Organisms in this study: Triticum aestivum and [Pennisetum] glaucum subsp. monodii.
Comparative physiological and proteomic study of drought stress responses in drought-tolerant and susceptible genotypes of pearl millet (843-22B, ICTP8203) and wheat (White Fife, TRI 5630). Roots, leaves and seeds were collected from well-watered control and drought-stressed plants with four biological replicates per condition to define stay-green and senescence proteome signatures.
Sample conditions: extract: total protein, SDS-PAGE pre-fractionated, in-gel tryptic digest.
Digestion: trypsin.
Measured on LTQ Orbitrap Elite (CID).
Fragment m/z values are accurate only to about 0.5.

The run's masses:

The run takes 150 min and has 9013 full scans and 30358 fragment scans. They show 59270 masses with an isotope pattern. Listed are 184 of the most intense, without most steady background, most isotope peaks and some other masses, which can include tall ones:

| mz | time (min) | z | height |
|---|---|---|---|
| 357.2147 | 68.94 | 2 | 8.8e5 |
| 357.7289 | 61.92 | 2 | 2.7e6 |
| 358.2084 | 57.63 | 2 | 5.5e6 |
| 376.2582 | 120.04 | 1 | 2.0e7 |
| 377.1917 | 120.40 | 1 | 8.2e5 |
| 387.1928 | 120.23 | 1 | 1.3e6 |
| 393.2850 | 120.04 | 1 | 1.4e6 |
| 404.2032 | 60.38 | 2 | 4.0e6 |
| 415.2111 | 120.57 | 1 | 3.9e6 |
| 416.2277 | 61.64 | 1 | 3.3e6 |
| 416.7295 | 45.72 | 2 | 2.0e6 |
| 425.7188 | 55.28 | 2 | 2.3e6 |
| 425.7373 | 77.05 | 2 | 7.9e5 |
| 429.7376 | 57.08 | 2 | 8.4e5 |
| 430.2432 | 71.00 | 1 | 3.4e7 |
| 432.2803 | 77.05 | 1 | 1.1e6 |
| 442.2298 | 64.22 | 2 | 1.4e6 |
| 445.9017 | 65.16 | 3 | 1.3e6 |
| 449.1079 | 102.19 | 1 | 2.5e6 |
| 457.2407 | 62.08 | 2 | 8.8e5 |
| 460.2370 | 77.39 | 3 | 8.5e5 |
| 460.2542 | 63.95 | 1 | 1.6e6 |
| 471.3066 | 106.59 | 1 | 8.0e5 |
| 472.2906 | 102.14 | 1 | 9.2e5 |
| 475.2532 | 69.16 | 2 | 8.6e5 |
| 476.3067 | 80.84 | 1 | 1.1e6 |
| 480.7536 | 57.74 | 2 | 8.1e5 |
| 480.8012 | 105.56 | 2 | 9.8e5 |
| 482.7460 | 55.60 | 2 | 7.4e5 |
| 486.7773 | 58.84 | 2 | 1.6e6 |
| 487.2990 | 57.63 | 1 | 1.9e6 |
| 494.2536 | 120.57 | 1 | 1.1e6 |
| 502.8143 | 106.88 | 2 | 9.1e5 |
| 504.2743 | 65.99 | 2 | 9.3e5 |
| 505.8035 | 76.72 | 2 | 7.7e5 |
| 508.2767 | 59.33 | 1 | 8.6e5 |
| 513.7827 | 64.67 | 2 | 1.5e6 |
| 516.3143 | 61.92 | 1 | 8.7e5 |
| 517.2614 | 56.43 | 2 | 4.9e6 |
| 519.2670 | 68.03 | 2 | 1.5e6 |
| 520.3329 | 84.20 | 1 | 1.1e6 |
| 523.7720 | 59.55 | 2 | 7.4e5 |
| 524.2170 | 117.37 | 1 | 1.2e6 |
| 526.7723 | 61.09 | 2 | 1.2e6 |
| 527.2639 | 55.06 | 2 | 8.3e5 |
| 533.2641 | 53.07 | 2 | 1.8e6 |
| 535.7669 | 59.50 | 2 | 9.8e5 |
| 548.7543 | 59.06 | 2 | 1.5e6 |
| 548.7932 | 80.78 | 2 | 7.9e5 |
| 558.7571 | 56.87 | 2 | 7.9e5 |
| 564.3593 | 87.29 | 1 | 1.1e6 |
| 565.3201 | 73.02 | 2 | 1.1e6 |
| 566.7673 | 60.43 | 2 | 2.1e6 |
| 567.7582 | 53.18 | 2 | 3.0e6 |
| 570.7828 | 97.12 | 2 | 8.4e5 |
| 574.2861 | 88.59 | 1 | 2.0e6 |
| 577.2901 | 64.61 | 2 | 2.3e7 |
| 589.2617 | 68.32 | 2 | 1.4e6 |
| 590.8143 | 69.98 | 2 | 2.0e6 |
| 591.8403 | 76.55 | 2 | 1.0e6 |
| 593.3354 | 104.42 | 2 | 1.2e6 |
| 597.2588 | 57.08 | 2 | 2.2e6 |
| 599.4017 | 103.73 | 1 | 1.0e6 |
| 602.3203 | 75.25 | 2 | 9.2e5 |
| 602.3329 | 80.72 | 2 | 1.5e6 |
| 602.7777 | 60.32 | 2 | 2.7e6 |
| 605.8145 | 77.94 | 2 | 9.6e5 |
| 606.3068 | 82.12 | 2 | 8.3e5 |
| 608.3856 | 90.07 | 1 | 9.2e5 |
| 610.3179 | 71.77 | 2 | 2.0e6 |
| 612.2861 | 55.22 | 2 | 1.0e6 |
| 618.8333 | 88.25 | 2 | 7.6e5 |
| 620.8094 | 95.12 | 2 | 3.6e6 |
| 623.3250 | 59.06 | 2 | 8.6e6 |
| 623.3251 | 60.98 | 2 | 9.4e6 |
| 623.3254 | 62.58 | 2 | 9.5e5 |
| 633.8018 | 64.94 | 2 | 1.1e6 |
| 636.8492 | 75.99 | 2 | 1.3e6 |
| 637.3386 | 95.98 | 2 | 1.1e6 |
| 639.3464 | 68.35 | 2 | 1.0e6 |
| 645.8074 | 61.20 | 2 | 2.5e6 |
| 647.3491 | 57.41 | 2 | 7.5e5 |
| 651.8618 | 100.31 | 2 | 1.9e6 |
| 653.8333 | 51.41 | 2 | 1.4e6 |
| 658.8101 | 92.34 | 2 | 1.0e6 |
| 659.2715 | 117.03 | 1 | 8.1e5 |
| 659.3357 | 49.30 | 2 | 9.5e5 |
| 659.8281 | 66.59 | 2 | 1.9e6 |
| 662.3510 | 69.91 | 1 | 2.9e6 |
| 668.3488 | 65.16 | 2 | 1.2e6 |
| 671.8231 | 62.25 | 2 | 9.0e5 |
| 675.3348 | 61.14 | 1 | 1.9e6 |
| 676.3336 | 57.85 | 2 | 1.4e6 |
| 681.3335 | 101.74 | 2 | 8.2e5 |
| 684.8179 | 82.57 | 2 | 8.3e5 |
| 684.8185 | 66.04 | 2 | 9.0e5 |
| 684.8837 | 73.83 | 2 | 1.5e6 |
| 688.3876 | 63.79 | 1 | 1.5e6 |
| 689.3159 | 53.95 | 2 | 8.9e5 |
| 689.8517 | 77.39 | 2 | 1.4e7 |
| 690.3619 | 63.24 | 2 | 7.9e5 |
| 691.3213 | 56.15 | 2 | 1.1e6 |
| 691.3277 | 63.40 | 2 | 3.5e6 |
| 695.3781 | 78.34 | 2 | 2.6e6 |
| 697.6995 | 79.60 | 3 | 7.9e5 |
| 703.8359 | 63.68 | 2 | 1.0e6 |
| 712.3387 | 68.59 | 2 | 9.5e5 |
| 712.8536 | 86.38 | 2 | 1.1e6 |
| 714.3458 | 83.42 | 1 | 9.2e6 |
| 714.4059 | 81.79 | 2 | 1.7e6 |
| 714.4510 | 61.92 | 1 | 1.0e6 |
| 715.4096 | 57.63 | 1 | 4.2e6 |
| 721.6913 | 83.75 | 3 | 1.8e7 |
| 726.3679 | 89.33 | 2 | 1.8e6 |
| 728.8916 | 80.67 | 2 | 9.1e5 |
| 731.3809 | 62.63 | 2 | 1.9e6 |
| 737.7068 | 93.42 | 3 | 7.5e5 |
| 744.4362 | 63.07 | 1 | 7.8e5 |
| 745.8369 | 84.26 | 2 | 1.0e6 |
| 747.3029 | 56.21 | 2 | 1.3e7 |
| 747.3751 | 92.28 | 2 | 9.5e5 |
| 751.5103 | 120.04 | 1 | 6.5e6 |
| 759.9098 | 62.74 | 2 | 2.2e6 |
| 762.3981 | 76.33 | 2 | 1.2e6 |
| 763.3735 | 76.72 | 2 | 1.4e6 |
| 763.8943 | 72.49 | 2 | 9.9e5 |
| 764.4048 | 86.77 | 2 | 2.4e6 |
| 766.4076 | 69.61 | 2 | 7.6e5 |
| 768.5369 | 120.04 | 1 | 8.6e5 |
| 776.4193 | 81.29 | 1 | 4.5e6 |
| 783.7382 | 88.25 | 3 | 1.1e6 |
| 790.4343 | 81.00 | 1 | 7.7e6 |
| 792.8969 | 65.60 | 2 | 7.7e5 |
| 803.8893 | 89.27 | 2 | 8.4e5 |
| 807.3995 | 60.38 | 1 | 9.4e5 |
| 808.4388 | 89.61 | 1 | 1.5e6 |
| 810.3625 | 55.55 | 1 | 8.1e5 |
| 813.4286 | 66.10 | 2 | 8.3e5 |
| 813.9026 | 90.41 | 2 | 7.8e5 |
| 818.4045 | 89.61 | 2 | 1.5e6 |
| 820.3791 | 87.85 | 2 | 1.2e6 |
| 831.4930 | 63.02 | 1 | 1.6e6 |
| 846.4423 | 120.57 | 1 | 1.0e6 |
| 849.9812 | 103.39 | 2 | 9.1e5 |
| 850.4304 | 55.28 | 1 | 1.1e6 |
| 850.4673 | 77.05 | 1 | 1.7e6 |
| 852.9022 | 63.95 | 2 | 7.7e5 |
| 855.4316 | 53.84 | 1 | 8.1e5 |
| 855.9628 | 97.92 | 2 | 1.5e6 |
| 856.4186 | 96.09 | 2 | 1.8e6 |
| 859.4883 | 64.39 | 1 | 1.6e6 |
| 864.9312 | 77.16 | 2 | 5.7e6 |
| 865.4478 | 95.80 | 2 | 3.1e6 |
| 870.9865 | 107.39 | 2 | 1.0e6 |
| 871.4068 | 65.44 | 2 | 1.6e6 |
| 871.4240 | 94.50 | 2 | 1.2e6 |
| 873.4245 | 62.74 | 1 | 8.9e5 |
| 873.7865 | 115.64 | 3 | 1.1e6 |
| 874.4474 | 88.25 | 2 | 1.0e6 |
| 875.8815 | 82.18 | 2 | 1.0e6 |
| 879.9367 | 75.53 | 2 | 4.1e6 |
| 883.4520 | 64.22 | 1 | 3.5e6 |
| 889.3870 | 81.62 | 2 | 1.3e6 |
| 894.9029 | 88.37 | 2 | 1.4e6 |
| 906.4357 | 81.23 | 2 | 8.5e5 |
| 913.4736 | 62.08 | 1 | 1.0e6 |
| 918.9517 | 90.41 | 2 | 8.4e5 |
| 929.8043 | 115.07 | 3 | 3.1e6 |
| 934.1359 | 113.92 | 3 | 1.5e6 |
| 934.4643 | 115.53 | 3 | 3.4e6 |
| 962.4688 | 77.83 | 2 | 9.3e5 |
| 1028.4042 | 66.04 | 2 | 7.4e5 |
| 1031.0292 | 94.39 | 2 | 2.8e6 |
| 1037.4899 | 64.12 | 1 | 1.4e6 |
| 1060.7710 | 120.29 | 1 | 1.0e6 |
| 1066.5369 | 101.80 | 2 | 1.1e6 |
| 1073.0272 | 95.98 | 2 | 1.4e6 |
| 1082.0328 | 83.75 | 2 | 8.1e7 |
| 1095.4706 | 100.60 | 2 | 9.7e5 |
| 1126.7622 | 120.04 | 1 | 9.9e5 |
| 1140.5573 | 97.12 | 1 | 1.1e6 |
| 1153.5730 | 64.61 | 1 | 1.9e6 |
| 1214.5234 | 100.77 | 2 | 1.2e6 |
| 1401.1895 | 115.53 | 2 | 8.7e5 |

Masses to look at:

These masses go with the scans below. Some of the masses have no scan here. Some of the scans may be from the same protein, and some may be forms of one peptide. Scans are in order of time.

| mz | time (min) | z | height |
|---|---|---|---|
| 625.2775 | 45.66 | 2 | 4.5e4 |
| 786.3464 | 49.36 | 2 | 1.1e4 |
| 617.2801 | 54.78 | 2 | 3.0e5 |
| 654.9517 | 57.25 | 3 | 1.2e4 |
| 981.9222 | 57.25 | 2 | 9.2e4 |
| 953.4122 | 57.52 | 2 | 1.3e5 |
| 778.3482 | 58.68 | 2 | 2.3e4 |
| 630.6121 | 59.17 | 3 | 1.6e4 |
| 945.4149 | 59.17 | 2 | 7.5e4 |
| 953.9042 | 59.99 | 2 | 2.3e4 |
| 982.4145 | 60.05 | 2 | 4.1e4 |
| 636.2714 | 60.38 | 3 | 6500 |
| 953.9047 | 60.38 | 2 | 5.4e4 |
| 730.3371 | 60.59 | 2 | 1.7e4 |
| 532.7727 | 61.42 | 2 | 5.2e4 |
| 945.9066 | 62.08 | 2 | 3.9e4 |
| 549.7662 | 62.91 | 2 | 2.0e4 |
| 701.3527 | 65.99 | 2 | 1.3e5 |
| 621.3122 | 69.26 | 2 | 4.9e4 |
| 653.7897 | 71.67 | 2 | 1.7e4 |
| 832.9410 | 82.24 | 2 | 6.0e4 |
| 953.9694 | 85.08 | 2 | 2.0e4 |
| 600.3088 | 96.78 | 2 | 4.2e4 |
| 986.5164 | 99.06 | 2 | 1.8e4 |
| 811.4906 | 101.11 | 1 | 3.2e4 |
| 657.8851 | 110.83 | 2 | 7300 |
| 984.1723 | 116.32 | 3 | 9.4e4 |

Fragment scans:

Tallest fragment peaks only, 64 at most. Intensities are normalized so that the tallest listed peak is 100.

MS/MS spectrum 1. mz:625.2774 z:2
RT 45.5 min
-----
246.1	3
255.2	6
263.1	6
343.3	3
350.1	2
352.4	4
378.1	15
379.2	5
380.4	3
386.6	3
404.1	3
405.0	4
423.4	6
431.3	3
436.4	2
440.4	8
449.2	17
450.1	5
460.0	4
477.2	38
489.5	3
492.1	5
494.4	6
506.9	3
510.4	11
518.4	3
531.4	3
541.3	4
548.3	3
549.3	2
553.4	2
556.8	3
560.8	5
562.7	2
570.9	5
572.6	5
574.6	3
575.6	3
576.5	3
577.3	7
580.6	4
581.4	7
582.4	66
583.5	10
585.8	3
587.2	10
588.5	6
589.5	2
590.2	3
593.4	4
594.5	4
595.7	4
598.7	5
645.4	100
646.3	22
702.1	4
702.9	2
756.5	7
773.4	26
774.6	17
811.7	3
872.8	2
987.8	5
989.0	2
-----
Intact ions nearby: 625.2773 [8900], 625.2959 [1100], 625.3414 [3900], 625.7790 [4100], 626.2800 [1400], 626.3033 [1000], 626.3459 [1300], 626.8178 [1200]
Proposed peptide: DM[+15.9949]DVQPGSQTR
Reliability: confident
Source protein: K Homology domain-containing protein (CFC21_092533, A0A9R1LIS4, Triticum aestivum)
Marked peaks: y6 = 645.4, b4 = 477.2, y7 = 773.4, y6 isotope = 646.3, a4 = 449.2, y7 isotope = 774.6, b3 = 378.1, b5-H2O = 587.2, a5 = 577.3, b2 = 263.1, b3 isotope = 379.2, y5 = 548.3, a3 = 350.1

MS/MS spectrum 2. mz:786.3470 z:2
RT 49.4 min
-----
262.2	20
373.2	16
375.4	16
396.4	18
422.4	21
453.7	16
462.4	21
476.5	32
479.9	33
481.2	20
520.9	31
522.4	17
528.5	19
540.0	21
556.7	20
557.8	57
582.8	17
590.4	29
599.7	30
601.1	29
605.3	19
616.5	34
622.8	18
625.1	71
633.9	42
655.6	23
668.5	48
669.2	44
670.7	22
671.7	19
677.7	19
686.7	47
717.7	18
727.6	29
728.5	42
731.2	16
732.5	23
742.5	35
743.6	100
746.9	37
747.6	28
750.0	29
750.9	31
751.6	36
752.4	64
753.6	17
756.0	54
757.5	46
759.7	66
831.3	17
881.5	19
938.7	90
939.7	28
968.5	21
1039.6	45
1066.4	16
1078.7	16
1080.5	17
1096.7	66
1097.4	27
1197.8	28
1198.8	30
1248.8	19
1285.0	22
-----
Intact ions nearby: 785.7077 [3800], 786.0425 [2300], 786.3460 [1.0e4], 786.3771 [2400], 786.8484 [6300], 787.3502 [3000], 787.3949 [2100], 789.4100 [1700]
Proposed peptide: EASSTGTGEM[+15.9949]ETISR
Reliability: confident
Source protein: DUF1618 domain-containing protein (CFC21_056325, A0A9R1GIA4, Triticum aestivum)
Marked peaks: y8 = 938.7, y10 = 1096.7, y6 = 752.4, y13 2+ = 686.7, y9 = 1039.6, b7-H2O = 616.5, y4 or b5 = 476.5, y11 2+ = 599.7, y11 = 1197.8, y8 isotope = 939.7, y12 = 1285.0, y2 = 262.2, y7 = 881.5, y5 = 605.3, y6 isotope = 753.6, b11-H2O or y10-H2O = 1078.7, y3 or b4 = 375.4

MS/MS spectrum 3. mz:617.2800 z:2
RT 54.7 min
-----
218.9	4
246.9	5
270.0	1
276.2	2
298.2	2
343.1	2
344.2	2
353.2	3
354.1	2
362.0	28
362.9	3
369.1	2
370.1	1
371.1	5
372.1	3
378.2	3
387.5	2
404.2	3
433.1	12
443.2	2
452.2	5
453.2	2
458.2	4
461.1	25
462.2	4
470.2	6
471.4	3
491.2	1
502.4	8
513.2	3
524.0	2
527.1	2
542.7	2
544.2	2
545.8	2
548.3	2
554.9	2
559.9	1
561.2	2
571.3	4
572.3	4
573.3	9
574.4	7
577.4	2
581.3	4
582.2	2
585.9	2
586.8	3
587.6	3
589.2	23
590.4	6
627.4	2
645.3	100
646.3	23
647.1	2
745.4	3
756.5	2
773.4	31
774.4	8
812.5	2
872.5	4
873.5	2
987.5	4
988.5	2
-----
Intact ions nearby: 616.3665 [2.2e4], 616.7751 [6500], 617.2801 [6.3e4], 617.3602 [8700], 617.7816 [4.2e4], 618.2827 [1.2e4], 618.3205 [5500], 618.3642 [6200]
Against scan 1, the neutral mass is about 15.99 Da lighter. Recurring here: that scan's y5, y6 and y7. Moved by the same mass: that scan's b2 to 246.9, b3 to 362.0, b4 to 461.1.
Proposed peptide: DMDVQPGSQTR
Reliability: confident
Source protein: K Homology domain-containing protein (CFC21_092533, A0A9R1LIS4, Triticum aestivum)
Marked peaks: y6 = 645.3, y7 = 773.4, b3 = 362.0, b4 = 461.1, y6 isotope = 646.3, b5 = 589.2, a4 = 433.1, y7 isotope = 774.4, b2 = 246.9, b5-NH3 = 572.3, b5-H2O = 571.3, b4 isotope = 462.2, y8 = 872.5, y9 = 987.5, b3 isotope = 362.9, y3 = 404.2, y5 = 548.3, y8 isotope = 873.5, b4-H2O = 443.2, y9 isotope = 988.5, y2 = 276.2, y4 = 491.2

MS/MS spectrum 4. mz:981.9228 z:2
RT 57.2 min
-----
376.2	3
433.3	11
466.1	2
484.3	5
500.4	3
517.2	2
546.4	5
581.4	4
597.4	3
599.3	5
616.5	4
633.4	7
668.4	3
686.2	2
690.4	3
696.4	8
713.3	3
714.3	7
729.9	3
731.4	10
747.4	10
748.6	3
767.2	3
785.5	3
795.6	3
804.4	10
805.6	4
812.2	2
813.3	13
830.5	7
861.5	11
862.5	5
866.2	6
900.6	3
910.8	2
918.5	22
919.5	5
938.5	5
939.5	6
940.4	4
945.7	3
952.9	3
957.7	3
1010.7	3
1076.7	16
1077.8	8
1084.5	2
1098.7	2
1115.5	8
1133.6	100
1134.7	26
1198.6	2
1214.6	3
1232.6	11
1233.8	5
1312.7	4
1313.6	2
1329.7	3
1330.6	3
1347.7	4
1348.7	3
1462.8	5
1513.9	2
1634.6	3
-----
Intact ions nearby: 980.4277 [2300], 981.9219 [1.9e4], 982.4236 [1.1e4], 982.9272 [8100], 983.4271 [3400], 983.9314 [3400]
Proposed peptide: VDNGDDDVGTGGGGGGSLGSGGR
Reliability: confident
Source protein: a variant or close relative of K Homology domain-containing protein (CFC21_092533, A0A9R1LIS4, Triticum aestivum)
Marked peaks: y15 = 1133.6, y15 isotope = 1134.7, y12 = 918.5, y14 = 1076.7, b8-NH3 = 813.3, y16 = 1232.6, y5 = 433.3, y11 = 861.5, y10 = 804.4, y9 = 747.4, b7 = 731.4, y15-H2O = 1115.5, y14 isotope = 1077.8, b8 = 830.5, y7 = 633.4, b7-NH3 = 714.3, y18 = 1462.8, y11 isotope = 862.5, y16 isotope = 1233.8, y12 isotope = 919.5, y6 = 546.4, b6-NH3 = 599.3, b5-NH3 = 484.3, y17 = 1347.7, y10 isotope = 805.6, b16-H2O = 1312.7, y8 = 690.4, y16-H2O = 1214.6, y17 isotope = 1348.7, y4 = 376.2, y17-H2O = 1329.7, b7-H2O = 713.3, y12-H2O = 900.6, y9 isotope = 748.6, b12-H2O = 1084.5, b14-H2O = 1198.6

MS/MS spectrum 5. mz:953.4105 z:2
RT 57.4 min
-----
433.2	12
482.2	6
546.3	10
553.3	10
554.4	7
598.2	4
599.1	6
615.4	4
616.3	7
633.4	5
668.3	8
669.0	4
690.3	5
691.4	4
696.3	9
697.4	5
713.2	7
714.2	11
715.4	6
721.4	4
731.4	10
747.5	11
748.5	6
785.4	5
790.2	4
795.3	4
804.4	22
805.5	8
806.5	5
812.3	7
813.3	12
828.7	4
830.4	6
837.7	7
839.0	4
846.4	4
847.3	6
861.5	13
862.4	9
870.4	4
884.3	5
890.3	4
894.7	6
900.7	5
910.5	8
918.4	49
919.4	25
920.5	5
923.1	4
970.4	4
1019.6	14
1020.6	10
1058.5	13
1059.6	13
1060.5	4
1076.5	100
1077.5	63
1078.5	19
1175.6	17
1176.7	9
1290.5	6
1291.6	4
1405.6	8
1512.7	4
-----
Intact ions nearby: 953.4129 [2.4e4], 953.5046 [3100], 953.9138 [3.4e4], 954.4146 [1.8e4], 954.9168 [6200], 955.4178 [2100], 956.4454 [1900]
Proposed peptide: VDNGDDDVGTGGGGGSLGSGGR
Reliability: confident
Source protein: K Homology domain-containing protein (CFC21_092533, A0A9R1LIS4, Triticum aestivum)
Marked peaks: y14 = 1076.5, y14 isotope = 1077.5, y12 = 918.4, y12 isotope = 919.4, y10 = 804.4, y15 = 1175.6, y13 = 1019.6, y11 = 861.5, y14-H2O = 1058.5, b8-NH3 = 813.3, y5 = 433.2, b7-NH3 = 714.2, y9 = 747.5, b7 = 731.4, y6 = 546.3, y13 isotope = 1020.6, y15 isotope = 1176.7, y11 isotope = 862.4, y10 isotope = 805.5, y17 = 1405.6, b8-H2O = 812.3, b7-H2O = 713.2, b6-NH3 = 599.1, b8 = 830.4, y9 isotope = 748.5, y8 = 690.3, y7 = 633.4, b6-H2O = 598.2, b18-H2O = 1512.7, y20 2+ = 846.4, b10-H2O = 970.4, y7-H2O = 615.4, b9-NH3 = 870.4

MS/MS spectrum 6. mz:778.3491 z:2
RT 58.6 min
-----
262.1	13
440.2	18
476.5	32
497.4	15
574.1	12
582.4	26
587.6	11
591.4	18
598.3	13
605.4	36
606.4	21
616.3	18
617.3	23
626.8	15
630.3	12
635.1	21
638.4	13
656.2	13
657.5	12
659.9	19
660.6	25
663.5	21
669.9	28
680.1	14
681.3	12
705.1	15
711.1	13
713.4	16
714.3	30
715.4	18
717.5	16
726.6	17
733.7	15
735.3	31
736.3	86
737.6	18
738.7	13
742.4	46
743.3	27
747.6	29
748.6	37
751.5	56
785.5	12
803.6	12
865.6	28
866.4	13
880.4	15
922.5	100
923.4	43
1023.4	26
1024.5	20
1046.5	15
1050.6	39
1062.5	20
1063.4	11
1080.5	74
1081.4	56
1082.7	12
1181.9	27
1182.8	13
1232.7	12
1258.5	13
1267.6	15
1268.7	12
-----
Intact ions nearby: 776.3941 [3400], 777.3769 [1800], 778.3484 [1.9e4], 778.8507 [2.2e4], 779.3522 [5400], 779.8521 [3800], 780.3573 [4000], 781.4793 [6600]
Against scan 2, this peptide measures about 16.00 Da lighter. Recurring here: scan 2's y2 and y5. Moved by the same mass, divided by the ion's charge: scan 2's y6 to 736.3, y7 to 865.6, y8 to 922.5, y9 to 1023.4, y11 2+ to 591.4.
Proposed peptide: EASSTGTGEMETISR
Reliability: confident
Source protein: DUF1618 domain-containing protein (CFC21_056325, A0A9R1GIA4, Triticum aestivum)
Marked peaks: y8 = 922.5, y6 = 736.3, y10 or b11 = 1080.5, y8 isotope = 923.4, y5 = 605.4, y4 or b5 = 476.5, y7 = 865.6, y9 = 1023.4, y12 2+ = 635.1, b11-H2O or y10-H2O = 1062.5, y9 isotope = 1024.5, y11 2+ = 591.4, b7-H2O = 616.3, y7 isotope = 866.4, y2 = 262.1

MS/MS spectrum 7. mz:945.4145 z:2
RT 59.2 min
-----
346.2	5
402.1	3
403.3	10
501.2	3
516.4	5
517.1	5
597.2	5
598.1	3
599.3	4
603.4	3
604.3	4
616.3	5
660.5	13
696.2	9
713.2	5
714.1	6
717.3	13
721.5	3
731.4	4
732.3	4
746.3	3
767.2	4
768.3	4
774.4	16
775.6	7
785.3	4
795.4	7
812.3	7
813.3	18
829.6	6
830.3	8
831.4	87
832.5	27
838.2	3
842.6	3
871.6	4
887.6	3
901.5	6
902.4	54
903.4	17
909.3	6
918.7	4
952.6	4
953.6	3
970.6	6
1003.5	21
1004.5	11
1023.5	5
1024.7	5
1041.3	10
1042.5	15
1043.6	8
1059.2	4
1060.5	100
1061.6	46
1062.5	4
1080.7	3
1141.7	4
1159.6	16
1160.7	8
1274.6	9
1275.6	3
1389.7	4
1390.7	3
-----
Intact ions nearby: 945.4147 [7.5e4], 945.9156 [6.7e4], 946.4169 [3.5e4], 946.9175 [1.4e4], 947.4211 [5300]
Proposed peptide: VDNGDDDVGTAGGGGSLGGGGR
Reliability: confident
Source protein: a variant or close relative of K Homology domain-containing protein (CFC21_092533, A0A9R1LIS4, Triticum aestivum)
Marked peaks: y14 = 1060.5, y11 = 831.4, y12 = 902.4, y14 isotope = 1061.6, y11 isotope = 832.5, y13 = 1003.5, b8-NH3 = 813.3, y12 isotope = 903.4, y15 = 1159.6, y10 = 774.4, b11-NH3 = 1042.5, y9 = 717.3, y8 = 660.5, y13 isotope = 1004.5, b11-H2O = 1041.3, y5 = 403.3, y16 = 1274.6, b8 = 830.3, y15 isotope = 1160.7, b11-NH3 isotope = 1043.6, b8-H2O = 812.3, b6 = 616.3, b7-H2O = 713.2, y6 = 516.4, y4 = 346.2, b7 = 731.4, y17 = 1389.7, b6-NH3 = 599.3, y17 isotope = 1390.7, y7 = 603.4, b5 = 501.2, y16 isotope = 1275.6

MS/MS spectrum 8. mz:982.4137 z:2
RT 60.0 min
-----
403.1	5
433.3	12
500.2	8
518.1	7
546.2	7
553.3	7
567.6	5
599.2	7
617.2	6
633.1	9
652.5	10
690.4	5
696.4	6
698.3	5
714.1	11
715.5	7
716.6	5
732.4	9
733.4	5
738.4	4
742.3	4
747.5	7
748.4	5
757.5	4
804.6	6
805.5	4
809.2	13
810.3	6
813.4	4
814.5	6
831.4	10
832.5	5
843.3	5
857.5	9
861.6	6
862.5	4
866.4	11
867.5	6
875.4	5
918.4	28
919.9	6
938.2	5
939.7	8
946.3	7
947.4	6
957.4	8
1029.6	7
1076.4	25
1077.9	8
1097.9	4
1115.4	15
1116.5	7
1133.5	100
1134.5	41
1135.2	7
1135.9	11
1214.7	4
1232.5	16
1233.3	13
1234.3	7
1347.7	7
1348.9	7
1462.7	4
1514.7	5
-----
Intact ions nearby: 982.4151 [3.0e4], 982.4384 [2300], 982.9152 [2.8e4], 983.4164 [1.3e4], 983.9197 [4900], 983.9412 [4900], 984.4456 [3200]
Relative to scan 4, this peptide measures about 0.98 Da heavier. The peaks in common include scan 4's y10, y11, y12, y14, y15, y16, y17 and y18.
Proposed peptide: VDN[+0.9840]GDDDVGTGGGGGGSLGSGGR
Reliability: fairly confident
Source protein: a variant or close relative of K Homology domain-containing protein (CFC21_092533, A0A9R1LIS4, Triticum aestivum)
Marked peaks: y15 = 1133.5, y15 isotope = 1134.5, y12 = 918.4, y14 = 1076.4, y16 = 1232.5, y15-H2O = 1115.4, y16 isotope = 1233.3, y5 = 433.3, b7-H2O = 714.1, y21-H2O 2+ = 866.4, b8 = 831.4, y7 = 633.1, b7 = 732.4, y13-H2O = 957.4, y6 = 546.2, y9 = 747.5, y17 = 1347.7, b6-H2O = 599.2, y11 = 861.6, b6 = 617.2, y10 = 804.6, b8-NH3 = 814.5, y8 = 690.4, b7 isotope = 733.4, y21 2+ = 875.4, b8 isotope = 832.5, y11-H2O = 843.3, b18-NH3 = 1514.7, y18 = 1462.7, y11 isotope = 862.5, y10 isotope = 805.5, b8-H2O = 813.4, y16-H2O = 1214.7

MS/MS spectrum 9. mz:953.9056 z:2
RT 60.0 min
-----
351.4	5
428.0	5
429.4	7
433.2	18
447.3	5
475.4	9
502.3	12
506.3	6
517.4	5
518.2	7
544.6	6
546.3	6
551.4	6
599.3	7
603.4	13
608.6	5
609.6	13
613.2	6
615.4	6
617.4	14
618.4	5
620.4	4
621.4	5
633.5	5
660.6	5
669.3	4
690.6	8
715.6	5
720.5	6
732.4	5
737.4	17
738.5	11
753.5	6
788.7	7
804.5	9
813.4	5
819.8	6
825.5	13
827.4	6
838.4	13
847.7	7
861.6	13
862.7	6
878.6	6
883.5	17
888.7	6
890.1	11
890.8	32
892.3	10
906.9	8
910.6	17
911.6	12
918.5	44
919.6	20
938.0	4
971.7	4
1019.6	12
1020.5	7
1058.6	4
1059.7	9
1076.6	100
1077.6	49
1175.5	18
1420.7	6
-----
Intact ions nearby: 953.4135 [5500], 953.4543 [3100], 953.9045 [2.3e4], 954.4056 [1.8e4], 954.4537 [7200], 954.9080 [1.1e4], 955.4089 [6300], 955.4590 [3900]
Relative to scan 5, this peptide measures about 0.99 Da heavier. The peaks in common include scan 5's y7, y8, y10, y11, y12, y13, y14 and y15.
Proposed peptide: VDN[+0.9840]GDDDVGTGGGGGSLGSGGR
Reliability: fairly confident
Source protein: K Homology domain-containing protein (CFC21_092533, A0A9R1LIS4, Triticum aestivum)
Marked peaks: y14 = 1076.6, y14 isotope = 1077.6, y12 = 918.5, y12 isotope = 919.6, y15 = 1175.5, y5 = 433.2, b6 = 617.4, y11 = 861.6, y13 = 1019.6, b5 = 502.3, y14-NH3 = 1059.7, y10 = 804.5, y8 = 690.6, b6-H2O = 599.3, y13 isotope = 1020.5, y11 isotope = 862.7, y6 = 546.3, y7-H2O = 615.4, b8-H2O = 813.4, b6 isotope = 618.4, b7 = 732.4, y7 = 633.5, y14-H2O = 1058.6

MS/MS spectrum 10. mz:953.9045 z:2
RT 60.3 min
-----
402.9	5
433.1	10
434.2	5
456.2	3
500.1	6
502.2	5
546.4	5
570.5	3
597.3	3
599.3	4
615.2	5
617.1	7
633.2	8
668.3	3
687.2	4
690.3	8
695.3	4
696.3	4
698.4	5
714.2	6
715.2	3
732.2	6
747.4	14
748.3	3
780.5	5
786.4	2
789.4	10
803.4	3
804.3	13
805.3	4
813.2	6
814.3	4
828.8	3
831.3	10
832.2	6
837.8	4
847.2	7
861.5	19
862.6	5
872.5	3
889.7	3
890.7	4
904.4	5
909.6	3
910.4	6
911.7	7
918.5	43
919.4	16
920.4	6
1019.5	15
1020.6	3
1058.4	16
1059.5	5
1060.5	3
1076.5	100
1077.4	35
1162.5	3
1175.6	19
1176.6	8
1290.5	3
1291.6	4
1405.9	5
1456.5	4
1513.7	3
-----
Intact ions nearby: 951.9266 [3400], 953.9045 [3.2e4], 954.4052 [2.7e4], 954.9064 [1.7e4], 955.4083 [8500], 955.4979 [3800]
The same precursor as scan 9 and at about the same time. Recurring here: that scan's y7, y8, y10, y11, y12, y13, y14 and y15.
Proposed peptide: VDN[+0.9840]GDDDVGTGGGGGSLGSGGR
Reliability: fairly confident
Source protein: K Homology domain-containing protein (CFC21_092533, A0A9R1LIS4, Triticum aestivum)
Marked peaks: y14 = 1076.5, y12 = 918.5, y14 isotope = 1077.4, y11 = 861.5, y15 = 1175.6, y14-H2O = 1058.4, y12 isotope = 919.4, y13 = 1019.5, y9 = 747.4, y10 = 804.3, y5 = 433.1, b8 = 831.3, y19 2+ = 789.4, y7 = 633.2, y8 = 690.3, y15 isotope = 1176.6, b6 = 617.1, b8 isotope = 832.2, b7-H2O = 714.2, b7 = 732.2, y6 = 546.4, b5 = 502.2, y11 isotope = 862.6, y21 2+ = 904.4, b17-H2O = 1456.5, y10 isotope = 805.3, y13 isotope = 1020.6, y16 = 1290.5, y9 isotope = 748.3, b18-H2O = 1513.7, y10-H2O = 786.4

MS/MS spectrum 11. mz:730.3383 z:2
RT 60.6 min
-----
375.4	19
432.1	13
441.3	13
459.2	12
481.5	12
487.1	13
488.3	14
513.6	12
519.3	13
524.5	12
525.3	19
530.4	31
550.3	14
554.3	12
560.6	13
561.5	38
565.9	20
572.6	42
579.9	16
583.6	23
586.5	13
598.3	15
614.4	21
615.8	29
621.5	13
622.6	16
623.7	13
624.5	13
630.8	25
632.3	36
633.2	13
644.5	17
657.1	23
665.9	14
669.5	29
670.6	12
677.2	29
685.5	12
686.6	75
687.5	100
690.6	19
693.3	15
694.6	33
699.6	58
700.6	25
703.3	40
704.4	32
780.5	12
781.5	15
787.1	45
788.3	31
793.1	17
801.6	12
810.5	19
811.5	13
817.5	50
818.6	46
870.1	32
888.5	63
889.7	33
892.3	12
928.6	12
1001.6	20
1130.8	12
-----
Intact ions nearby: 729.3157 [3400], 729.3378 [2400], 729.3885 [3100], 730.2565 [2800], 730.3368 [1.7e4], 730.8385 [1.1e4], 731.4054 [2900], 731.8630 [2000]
Proposed peptide: EAEELANAAEQER
Reliability: confident
Source protein: UBX domain-containing protein (LOC123112766, A0A3B6LQQ1, Triticum aestivum)
Marked peaks: y8 = 888.5, y7 = 817.5, y6 = 703.3, y4 = 561.5, y5 = 632.3, y8 isotope = 889.7, y5-H2O = 614.4, y9 = 1001.6, y10 2+ = 565.9, b8-H2O = 810.5, y12 2+ = 665.9, b4-H2O = 441.3, y5 isotope = 633.2, y3 = 432.1, b8-H2O isotope = 811.5, b5-H2O = 554.3, y10 = 1130.8, b4 = 459.2

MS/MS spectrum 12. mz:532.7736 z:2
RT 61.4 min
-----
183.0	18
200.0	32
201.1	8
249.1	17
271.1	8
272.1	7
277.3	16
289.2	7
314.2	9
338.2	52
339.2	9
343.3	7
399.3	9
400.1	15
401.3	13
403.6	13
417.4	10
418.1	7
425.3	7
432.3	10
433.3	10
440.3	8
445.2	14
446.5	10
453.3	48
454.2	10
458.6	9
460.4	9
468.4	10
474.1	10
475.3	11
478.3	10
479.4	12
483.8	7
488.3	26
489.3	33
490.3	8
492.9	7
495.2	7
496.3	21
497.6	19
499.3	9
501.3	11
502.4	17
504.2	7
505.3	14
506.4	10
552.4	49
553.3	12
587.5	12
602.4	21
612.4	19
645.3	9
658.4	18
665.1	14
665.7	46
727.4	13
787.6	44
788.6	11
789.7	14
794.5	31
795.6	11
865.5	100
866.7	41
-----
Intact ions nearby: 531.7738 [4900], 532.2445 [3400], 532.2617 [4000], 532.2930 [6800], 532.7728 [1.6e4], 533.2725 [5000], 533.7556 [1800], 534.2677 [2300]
Proposed peptide: AQAELVDYR
Reliability: confident
Source protein: Phosphoserine aminotransferase (CFC21_058701, A0A9R1GNU6, Triticum aestivum)
Marked peaks: y7 = 865.5, y2 = 338.2, y4 = 552.4, y3 = 453.3, y6 = 794.5, b5-NH3 = 496.3, b6 = 612.4, b2-NH3 = 183.0, b4 = 400.1, b7 = 727.4, y4 isotope = 553.3, y6 isotope = 795.6, y3 isotope = 454.2, b3 = 271.1, b5-H2O = 495.2

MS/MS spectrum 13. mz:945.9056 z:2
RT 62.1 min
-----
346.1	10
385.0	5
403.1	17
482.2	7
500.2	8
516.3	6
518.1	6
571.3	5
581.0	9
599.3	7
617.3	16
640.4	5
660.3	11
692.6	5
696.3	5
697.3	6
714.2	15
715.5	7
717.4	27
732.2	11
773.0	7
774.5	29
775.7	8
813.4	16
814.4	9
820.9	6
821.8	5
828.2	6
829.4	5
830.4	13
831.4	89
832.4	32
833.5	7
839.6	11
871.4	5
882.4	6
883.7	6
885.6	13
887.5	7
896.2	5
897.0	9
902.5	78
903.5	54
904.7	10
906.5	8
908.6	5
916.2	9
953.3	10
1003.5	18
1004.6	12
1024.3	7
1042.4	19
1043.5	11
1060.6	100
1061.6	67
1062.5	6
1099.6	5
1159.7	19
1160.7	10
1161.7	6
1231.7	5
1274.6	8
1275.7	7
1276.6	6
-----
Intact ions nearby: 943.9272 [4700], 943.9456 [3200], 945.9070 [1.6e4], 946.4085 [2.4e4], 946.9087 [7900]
Against scan 7, the neutral mass is about 0.98 Da heavier. The peaks in common include scan 7's y8, y9, y10, y12, y13, y14, y15 and y16.
Proposed peptide: VDN[+0.9840]GDDDVGTAGGGGSLGGGGR
Reliability: leaning
Source protein: a variant or close relative of K Homology domain-containing protein (CFC21_092533, A0A9R1LIS4, Triticum aestivum), if the peptide is right
Marked peaks: y14 = 1060.6, b8 or y11 = 831.4, y12 = 902.5, y14 isotope = 1061.6, y12 isotope = 903.5, y10 = 774.5, y9 = 717.4, b11-H2O = 1042.4, y15 = 1159.7, y13 = 1003.5, b8-H2O = 813.4, b6 = 617.3, b7-H2O = 714.2, y12-NH3 = 885.6, y13 isotope = 1004.6, y8 = 660.3, y15 isotope = 1160.7, y10 isotope = 775.7, y16 = 1274.6, b6-H2O = 599.3, y16 isotope = 1275.7, y6 = 516.3, b9-NH3 = 871.4, b12-H2O = 1099.6, b14 = 1231.7

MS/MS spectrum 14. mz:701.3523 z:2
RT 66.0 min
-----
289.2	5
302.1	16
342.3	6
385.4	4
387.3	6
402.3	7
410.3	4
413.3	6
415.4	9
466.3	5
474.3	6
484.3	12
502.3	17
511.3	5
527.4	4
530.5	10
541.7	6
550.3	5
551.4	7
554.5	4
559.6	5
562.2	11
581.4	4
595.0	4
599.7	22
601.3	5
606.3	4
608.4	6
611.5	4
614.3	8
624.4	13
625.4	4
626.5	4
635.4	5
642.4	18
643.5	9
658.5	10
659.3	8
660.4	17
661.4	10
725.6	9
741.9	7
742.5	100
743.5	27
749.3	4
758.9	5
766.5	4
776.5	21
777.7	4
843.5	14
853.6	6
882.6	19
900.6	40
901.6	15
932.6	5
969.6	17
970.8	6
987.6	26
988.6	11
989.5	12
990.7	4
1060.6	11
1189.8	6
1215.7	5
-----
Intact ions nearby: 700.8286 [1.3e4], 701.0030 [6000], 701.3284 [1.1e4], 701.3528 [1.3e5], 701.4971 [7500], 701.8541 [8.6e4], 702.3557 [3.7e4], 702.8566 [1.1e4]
Proposed peptide: SVDLSGTPDQINR
Reliability: confident
Source protein: K Homology domain-containing protein (CFC21_092533, A0A9R1LIS4, Triticum aestivum)
Marked peaks: y6 = 742.5, y8 = 900.6, y6 isotope = 743.5, y9 = 987.6, y8-H2O = 882.6, b7-H2O = 642.4, y9-H2O = 969.6, b5 = 502.3, b7 = 660.4, b3 = 302.1, y8 isotope = 901.6, y7 = 843.5, b5-H2O = 484.3, y9 isotope = 988.6, y4 = 530.5, b7-H2O isotope = 643.5, b4 = 415.4, y3 = 402.3, a5 = 474.3, a4 = 387.3, y11 2+ = 608.4, y11 = 1215.7, y2 = 289.2, y3-NH3 = 385.4

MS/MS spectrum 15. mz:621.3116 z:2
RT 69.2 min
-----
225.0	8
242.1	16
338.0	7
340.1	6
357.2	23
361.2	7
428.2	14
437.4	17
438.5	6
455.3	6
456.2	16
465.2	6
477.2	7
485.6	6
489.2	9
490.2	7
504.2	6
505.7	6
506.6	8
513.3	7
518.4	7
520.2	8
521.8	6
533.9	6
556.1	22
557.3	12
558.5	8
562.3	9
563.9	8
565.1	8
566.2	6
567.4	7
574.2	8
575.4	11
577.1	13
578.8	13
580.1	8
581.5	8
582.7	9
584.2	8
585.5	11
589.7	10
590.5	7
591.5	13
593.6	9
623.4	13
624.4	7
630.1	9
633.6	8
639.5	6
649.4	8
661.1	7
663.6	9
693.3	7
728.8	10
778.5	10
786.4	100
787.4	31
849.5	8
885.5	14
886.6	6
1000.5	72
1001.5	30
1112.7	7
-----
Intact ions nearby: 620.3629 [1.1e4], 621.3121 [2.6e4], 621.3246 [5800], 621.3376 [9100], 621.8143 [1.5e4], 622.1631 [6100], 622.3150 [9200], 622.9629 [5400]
Proposed peptide: LQDVYGEVYR
Reliability: confident
Source protein: Methyltransferase (CFC21_068857, A0A9R1HA75, Triticum aestivum)
Marked peaks: y6 = 786.4, y8 = 1000.5, y6 isotope = 787.4, y8 isotope = 1001.5, b3 = 357.2, b4 = 456.2, b2 = 242.1, y7 = 885.5, a4 = 428.2, y5 = 623.4, y9 2+ = 565.1, y7 isotope = 886.6, b3-NH3 = 340.1

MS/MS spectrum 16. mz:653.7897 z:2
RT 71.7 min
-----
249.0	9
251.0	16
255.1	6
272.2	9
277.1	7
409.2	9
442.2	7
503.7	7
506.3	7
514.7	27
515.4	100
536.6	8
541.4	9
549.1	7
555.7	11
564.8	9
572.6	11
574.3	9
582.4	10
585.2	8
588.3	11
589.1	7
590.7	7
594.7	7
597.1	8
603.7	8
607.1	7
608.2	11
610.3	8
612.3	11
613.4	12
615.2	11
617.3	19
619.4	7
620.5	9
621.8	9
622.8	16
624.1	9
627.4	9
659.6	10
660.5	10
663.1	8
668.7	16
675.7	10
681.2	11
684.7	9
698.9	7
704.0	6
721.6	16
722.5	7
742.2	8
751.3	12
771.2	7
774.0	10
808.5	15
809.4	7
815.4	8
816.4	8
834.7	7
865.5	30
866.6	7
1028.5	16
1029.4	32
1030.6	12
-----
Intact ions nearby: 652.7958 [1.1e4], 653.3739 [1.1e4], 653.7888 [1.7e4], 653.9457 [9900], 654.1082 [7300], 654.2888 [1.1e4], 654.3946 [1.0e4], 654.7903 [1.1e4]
Proposed peptide: DYYGGGGYRGEI
Reliability: confident
Source protein: RNA helicase (CFC21_034491, A0A9R1F490, Triticum aestivum)
Marked peaks: b10-NH3 = 1029.4, y9 = 865.5, a2 = 251.0, y10 or b10-H2O = 1028.5, y8 = 808.5, y7 = 751.3, b10-NH3 isotope = 1030.6, b6 = 613.4, b8-H2O = 815.4, y5-H2O = 619.4, y9 isotope = 866.6, y8 isotope = 809.4, b3 = 442.2

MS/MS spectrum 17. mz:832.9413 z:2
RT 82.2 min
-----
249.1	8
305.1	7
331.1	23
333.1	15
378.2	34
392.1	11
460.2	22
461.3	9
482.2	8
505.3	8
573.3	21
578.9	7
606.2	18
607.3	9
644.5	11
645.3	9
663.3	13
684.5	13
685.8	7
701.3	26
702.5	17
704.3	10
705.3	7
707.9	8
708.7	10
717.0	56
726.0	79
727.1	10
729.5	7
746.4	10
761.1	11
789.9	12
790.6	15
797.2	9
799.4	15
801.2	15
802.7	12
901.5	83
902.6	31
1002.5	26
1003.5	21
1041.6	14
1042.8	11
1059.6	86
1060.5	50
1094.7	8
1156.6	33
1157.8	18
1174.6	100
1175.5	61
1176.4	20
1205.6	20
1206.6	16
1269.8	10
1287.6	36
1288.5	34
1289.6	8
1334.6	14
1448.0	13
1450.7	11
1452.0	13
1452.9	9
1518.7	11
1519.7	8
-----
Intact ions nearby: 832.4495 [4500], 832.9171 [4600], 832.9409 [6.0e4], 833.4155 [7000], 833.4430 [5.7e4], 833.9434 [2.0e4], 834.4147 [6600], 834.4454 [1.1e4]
Proposed peptide: TLYIDGTAEQIEIAK
Reliability: confident
Source protein: K Homology domain-containing protein (CFC21_092533, A0A9R1LIS4, Triticum aestivum)
Marked peaks: y11 = 1174.6, y10 = 1059.6, y8 = 901.5, y13 2+ = 726.0, y11 isotope = 1175.5, y13-H2O 2+ = 717.0, y10 isotope = 1060.5, y12 = 1287.6, y12 isotope = 1288.5, b3 = 378.2, y8 isotope = 902.6, y9 = 1002.5, y6 = 701.3, y3 = 331.1, y4 = 460.2, y9 isotope = 1003.5, y5 = 573.3, b11 = 1205.6, b5 = 606.2, b11 isotope = 1206.6, y10-H2O = 1041.6, b12 = 1334.6, y6-NH3 = 684.5, b6 = 663.3, y13 = 1450.7, y10-H2O isotope = 1042.8, b14 = 1518.7, y12 2+ = 644.5, b7-H2O = 746.4, b5 isotope = 607.3, y4 isotope = 461.3, b14 isotope = 1519.7, y11-H2O 2+ = 578.9

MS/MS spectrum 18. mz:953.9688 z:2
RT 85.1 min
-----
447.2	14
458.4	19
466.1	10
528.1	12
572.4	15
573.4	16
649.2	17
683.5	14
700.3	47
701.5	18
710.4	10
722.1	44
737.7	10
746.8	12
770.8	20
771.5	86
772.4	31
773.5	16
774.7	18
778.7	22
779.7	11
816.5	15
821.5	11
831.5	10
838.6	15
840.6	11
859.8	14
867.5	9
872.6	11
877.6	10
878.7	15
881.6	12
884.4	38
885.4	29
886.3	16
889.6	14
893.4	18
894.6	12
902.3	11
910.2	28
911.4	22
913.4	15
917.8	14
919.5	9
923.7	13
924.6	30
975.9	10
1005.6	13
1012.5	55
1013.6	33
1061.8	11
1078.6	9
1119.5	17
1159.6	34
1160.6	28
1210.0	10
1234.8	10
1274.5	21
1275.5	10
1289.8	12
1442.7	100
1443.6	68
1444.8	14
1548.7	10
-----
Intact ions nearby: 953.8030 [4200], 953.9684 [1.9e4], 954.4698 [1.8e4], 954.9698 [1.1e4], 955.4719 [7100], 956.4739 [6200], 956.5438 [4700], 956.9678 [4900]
Proposed peptide: YTSLPADFGAIAQNPDAR
Reliability: confident
Source protein: Phosphoserine aminotransferase (CFC21_058701, A0A9R1GNU6, Triticum aestivum)
Marked peaks: y14 = 1442.7, y7 = 771.5, y14 isotope = 1443.6, y10 = 1012.5, y6 = 700.3, y14 2+ = 722.1, y8 = 884.4, y11 = 1159.6, y10 isotope = 1013.6, y7 isotope = 772.4, y11 isotope = 1160.6, y15 2+ = 778.7, y12 = 1274.5, y6 isotope = 701.5, y5 = 572.4, b4-H2O = 447.2, y17 2+ = 872.6, y12 isotope = 1275.5, a8 or y8-NH3 = 867.5

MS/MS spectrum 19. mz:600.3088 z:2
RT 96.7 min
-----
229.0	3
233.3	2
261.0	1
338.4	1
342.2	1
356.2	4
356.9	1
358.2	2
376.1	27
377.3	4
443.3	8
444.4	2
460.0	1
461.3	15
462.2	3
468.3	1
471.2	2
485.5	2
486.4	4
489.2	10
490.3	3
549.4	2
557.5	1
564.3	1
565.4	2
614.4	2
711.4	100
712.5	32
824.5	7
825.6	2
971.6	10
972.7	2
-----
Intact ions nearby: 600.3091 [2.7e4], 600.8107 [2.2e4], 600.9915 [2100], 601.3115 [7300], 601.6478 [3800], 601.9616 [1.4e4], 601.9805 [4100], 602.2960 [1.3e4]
Proposed peptide: LDFLPFYER
Reliability: confident
Source protein: DUF1618 domain-containing protein (CFC21_056325, A0A9R1GIA4, Triticum aestivum)
Marked peaks: y5 = 711.4, y5 isotope = 712.5, b3 = 376.1, a4 = 461.3, b4 = 489.2, y7 = 971.6, y6 = 824.5, y5 2+ = 356.2, b3 isotope = 377.3, y7 2+ = 486.4, b2 = 229.0, b4 isotope = 490.3, y6 isotope = 825.6, y7 isotope = 972.7, b4-H2O = 471.2, b3-H2O = 358.2

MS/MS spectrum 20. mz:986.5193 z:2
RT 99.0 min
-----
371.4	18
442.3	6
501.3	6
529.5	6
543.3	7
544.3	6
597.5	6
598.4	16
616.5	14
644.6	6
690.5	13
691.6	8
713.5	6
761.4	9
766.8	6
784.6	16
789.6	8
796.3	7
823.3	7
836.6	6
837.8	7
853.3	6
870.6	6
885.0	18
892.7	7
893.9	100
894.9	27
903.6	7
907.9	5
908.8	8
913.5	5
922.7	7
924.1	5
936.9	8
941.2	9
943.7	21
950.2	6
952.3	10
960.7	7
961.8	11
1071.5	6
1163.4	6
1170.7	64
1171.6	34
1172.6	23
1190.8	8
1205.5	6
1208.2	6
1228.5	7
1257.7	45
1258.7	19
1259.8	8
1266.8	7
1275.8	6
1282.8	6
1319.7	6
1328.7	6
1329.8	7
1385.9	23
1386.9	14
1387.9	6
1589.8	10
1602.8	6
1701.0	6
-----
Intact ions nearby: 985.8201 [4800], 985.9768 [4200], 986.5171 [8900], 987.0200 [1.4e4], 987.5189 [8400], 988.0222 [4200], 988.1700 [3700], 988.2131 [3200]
Proposed peptide: VSPVGFGASPLGNVFGDVPR
Reliability: confident
Source protein: NADP-dependent oxidoreductase domain-containing protein (CFC21_064302, A0A9R1H231, Triticum aestivum)
Marked peaks: y18 2+ = 893.9, y11 = 1170.7, y12 = 1257.7, y11 isotope = 1171.6, y14 = 1385.9, y12 isotope = 1258.7, y3 = 371.4, b9-H2O = 784.6, a7 = 616.5, y14 isotope = 1386.9, y6 = 690.5, y16 = 1589.8, y7 = 789.6, y19 2+ = 936.9, y6 isotope = 691.6, y5 = 543.3, y9 = 960.7, y8 = 903.6, y13 isotope = 1329.8, b14 = 1282.8, y13 = 1328.7, b7 = 644.6, b18 = 1701.0

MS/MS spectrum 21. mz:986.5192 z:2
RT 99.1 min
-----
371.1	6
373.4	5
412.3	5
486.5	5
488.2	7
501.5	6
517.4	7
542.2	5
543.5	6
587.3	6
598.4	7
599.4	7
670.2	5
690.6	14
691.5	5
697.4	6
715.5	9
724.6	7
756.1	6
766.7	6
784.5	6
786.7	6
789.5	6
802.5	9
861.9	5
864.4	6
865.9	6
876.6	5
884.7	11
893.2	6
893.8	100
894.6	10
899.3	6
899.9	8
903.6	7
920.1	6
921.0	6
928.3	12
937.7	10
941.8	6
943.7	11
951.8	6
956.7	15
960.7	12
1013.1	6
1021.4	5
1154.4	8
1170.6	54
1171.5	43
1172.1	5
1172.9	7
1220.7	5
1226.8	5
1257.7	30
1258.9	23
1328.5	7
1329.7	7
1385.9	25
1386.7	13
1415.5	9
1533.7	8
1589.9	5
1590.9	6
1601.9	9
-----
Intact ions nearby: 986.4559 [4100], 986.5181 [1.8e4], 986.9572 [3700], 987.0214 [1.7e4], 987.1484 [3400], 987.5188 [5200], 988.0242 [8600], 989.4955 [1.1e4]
The same precursor as scan 20 and at about the same time. Shared peaks include that scan's y7, y8, y9, y11, y12, y14, y16 and y18 2+.
Proposed peptide: VSPVGFGASPLGNVFGDVPR
Reliability: confident
Source protein: NADP-dependent oxidoreductase domain-containing protein (CFC21_064302, A0A9R1H231, Triticum aestivum)
Marked peaks: y18 2+ = 893.8, y11 = 1170.6, y11 isotope = 1171.5, y12 = 1257.7, y14 = 1385.9, y6 = 690.6, y14 isotope = 1386.7, y9 = 960.7, y19-H2O 2+ = 928.3, y18-H2O 2+ = 884.7, y9-NH3 = 943.7, b8 = 715.5, b9 = 802.5, b17 = 1601.9, y8 = 903.6, b9-H2O = 784.5, b8-H2O = 697.4, y7 = 789.5, b6 = 587.3, y5 = 543.5, y16 isotope = 1590.9, a5 = 412.3, y16 = 1589.9, y4 = 486.5, y6 isotope = 691.5

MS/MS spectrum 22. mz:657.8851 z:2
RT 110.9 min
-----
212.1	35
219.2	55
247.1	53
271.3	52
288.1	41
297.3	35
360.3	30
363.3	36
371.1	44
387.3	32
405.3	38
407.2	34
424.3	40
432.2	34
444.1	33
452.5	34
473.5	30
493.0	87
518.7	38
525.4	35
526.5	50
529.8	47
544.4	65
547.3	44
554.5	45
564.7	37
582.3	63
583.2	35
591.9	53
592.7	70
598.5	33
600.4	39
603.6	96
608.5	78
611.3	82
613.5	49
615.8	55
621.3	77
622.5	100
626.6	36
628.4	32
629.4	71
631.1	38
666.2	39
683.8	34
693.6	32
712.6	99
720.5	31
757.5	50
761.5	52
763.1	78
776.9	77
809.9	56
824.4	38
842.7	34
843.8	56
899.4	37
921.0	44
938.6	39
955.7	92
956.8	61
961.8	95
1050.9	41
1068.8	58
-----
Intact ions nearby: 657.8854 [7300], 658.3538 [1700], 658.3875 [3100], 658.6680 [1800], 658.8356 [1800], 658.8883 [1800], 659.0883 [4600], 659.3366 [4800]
Proposed peptide: unassigned

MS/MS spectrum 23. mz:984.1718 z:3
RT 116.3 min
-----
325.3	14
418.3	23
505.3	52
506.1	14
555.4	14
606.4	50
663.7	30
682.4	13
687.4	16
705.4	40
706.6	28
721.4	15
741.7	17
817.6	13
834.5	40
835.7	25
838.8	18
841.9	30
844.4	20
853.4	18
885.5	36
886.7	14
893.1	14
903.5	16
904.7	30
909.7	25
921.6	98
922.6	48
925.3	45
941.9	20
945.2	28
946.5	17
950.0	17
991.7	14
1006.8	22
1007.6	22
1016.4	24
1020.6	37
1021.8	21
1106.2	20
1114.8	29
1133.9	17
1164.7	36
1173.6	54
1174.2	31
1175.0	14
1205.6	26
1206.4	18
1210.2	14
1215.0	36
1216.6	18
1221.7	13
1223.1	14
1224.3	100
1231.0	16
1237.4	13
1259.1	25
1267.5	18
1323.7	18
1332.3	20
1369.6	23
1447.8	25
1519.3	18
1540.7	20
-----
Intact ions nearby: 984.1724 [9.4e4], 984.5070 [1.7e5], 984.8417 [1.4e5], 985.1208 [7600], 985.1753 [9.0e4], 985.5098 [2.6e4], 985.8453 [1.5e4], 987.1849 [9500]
Proposed peptide: TLYIDGTAEQIEIAK[+43.0058]QLVSEVTSENR
Reliability: fairly confident
Source protein: K Homology domain-containing protein (CFC21_092533, A0A9R1LIS4, Triticum aestivum)
Marked peaks: y8 = 921.6, b21 2+ or y21 2+ = 1173.6, y4 = 505.3, y5 or b5 = 606.4, y8 isotope = 922.6, y6 = 705.4, y7 = 834.5, y9 = 1020.6, b20-H2O 2+ = 1114.8, b11 = 1205.6, y7 isotope = 835.7, b16 2+ = 909.7, b13 = 1447.8, y3 = 418.3, b18-H2O 2+ = 1006.8, b11 isotope = 1206.4, b23 2+ = 1267.5, y10 = 1133.9, b9-H2O = 946.5, y22 2+ = 1231.0, y6-H2O = 687.4, y8-H2O = 903.5, y4 isotope = 506.1, b8-H2O or y7-NH3 = 817.6

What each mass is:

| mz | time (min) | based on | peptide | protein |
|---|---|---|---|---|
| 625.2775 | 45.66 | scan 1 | DM[+15.9949]DVQPGSQTR | K Homology domain-containing protein (A0A9R1LIS4) |
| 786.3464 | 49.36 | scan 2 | EASSTGTGEM[+15.9949]ETISR | DUF1618 domain-containing protein (A0A9R1GIA4) |
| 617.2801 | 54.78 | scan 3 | DMDVQPGSQTR | K Homology domain-containing protein (A0A9R1LIS4) |
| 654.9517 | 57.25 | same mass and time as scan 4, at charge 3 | VDNGDDDVGTGGGGGGSLGSGGR | a variant or close relative of K Homology domain-containing protein (A0A9R1LIS4) |
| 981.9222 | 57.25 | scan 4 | VDNGDDDVGTGGGGGGSLGSGGR | a variant or close relative of K Homology domain-containing protein (A0A9R1LIS4) |
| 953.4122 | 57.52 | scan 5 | VDNGDDDVGTGGGGGSLGSGGR | K Homology domain-containing protein (A0A9R1LIS4) |
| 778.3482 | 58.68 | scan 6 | EASSTGTGEMETISR | DUF1618 domain-containing protein (A0A9R1GIA4) |
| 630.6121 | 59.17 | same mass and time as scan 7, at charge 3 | VDNGDDDVGTAGGGGSLGGGGR | a variant or close relative of K Homology domain-containing protein (A0A9R1LIS4) |
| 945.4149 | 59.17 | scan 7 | VDNGDDDVGTAGGGGSLGGGGR | a variant or close relative of K Homology domain-containing protein (A0A9R1LIS4) |
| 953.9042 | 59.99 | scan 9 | VDN[+0.9840]GDDDVGTGGGGGSLGSGGR | K Homology domain-containing protein (A0A9R1LIS4) |
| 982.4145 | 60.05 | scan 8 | VDN[+0.9840]GDDDVGTGGGGGGSLGSGGR | a variant or close relative of K Homology domain-containing protein (A0A9R1LIS4) |
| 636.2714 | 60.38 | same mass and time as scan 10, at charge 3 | VDN[+0.9840]GDDDVGTGGGGGSLGSGGR | K Homology domain-containing protein (A0A9R1LIS4) |
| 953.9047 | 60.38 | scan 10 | VDN[+0.9840]GDDDVGTGGGGGSLGSGGR | K Homology domain-containing protein (A0A9R1LIS4) |
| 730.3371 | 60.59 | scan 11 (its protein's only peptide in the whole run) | EAEELANAAEQER | UBX domain-containing protein (A0A3B6LQQ1) (rests on one peptide) |
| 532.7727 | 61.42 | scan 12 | AQAELVDYR | Phosphoserine aminotransferase (A0A9R1GNU6) |
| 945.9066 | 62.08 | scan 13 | VDN[+0.9840]GDDDVGTAGGGGSLGGGGR (uncertain) | a variant or close relative of K Homology domain-containing protein (A0A9R1LIS4), if the peptide is right |
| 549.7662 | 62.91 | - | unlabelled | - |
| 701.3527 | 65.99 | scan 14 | SVDLSGTPDQINR | K Homology domain-containing protein (A0A9R1LIS4) |
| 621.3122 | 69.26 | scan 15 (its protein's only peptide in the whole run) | LQDVYGEVYR | Methyltransferase (A0A9R1HA75) (rests on one peptide) |
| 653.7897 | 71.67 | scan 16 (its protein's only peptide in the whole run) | DYYGGGGYRGEI | RNA helicase (A0A9R1F490) (rests on one peptide) |
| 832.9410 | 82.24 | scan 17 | TLYIDGTAEQIEIAK | K Homology domain-containing protein (A0A9R1LIS4) |
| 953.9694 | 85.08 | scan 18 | YTSLPADFGAIAQNPDAR | Phosphoserine aminotransferase (A0A9R1GNU6) |
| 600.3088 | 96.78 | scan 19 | LDFLPFYER | DUF1618 domain-containing protein (A0A9R1GIA4) |
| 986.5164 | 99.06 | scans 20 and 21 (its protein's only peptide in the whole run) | VSPVGFGASPLGNVFGDVPR | NADP-dependent oxidoreductase domain-containing protein (A0A9R1H231) (rests on one peptide) |
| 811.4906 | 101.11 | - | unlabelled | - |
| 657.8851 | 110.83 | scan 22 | unlabelled | - |
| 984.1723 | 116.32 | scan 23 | TLYIDGTAEQIEIAK[+43.0058]QLVSEVTSENR | K Homology domain-containing protein (A0A9R1LIS4) |

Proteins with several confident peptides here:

- Scans 1, 3, 4, 5, 7, 8, 9, 10, 14, 17 and 23: 7 peptides of K Homology domain-containing protein (CFC21_092533, A0A9R1LIS4, Triticum aestivum) or of its close relatives. Scan 13 may belong here too.
- Scans 2, 6 and 19: 2 peptides of DUF1618 domain-containing protein (CFC21_056325, A0A9R1GIA4, Triticum aestivum). These scans cover residues 42-56 and 75-83 of its 359 residues.
- Scans 12 and 18: 2 peptides of Phosphoserine aminotransferase (CFC21_058701, A0A9R1GNU6, Triticum aestivum). These scans cover residues 75-83 and 181-198 of its 419 residues.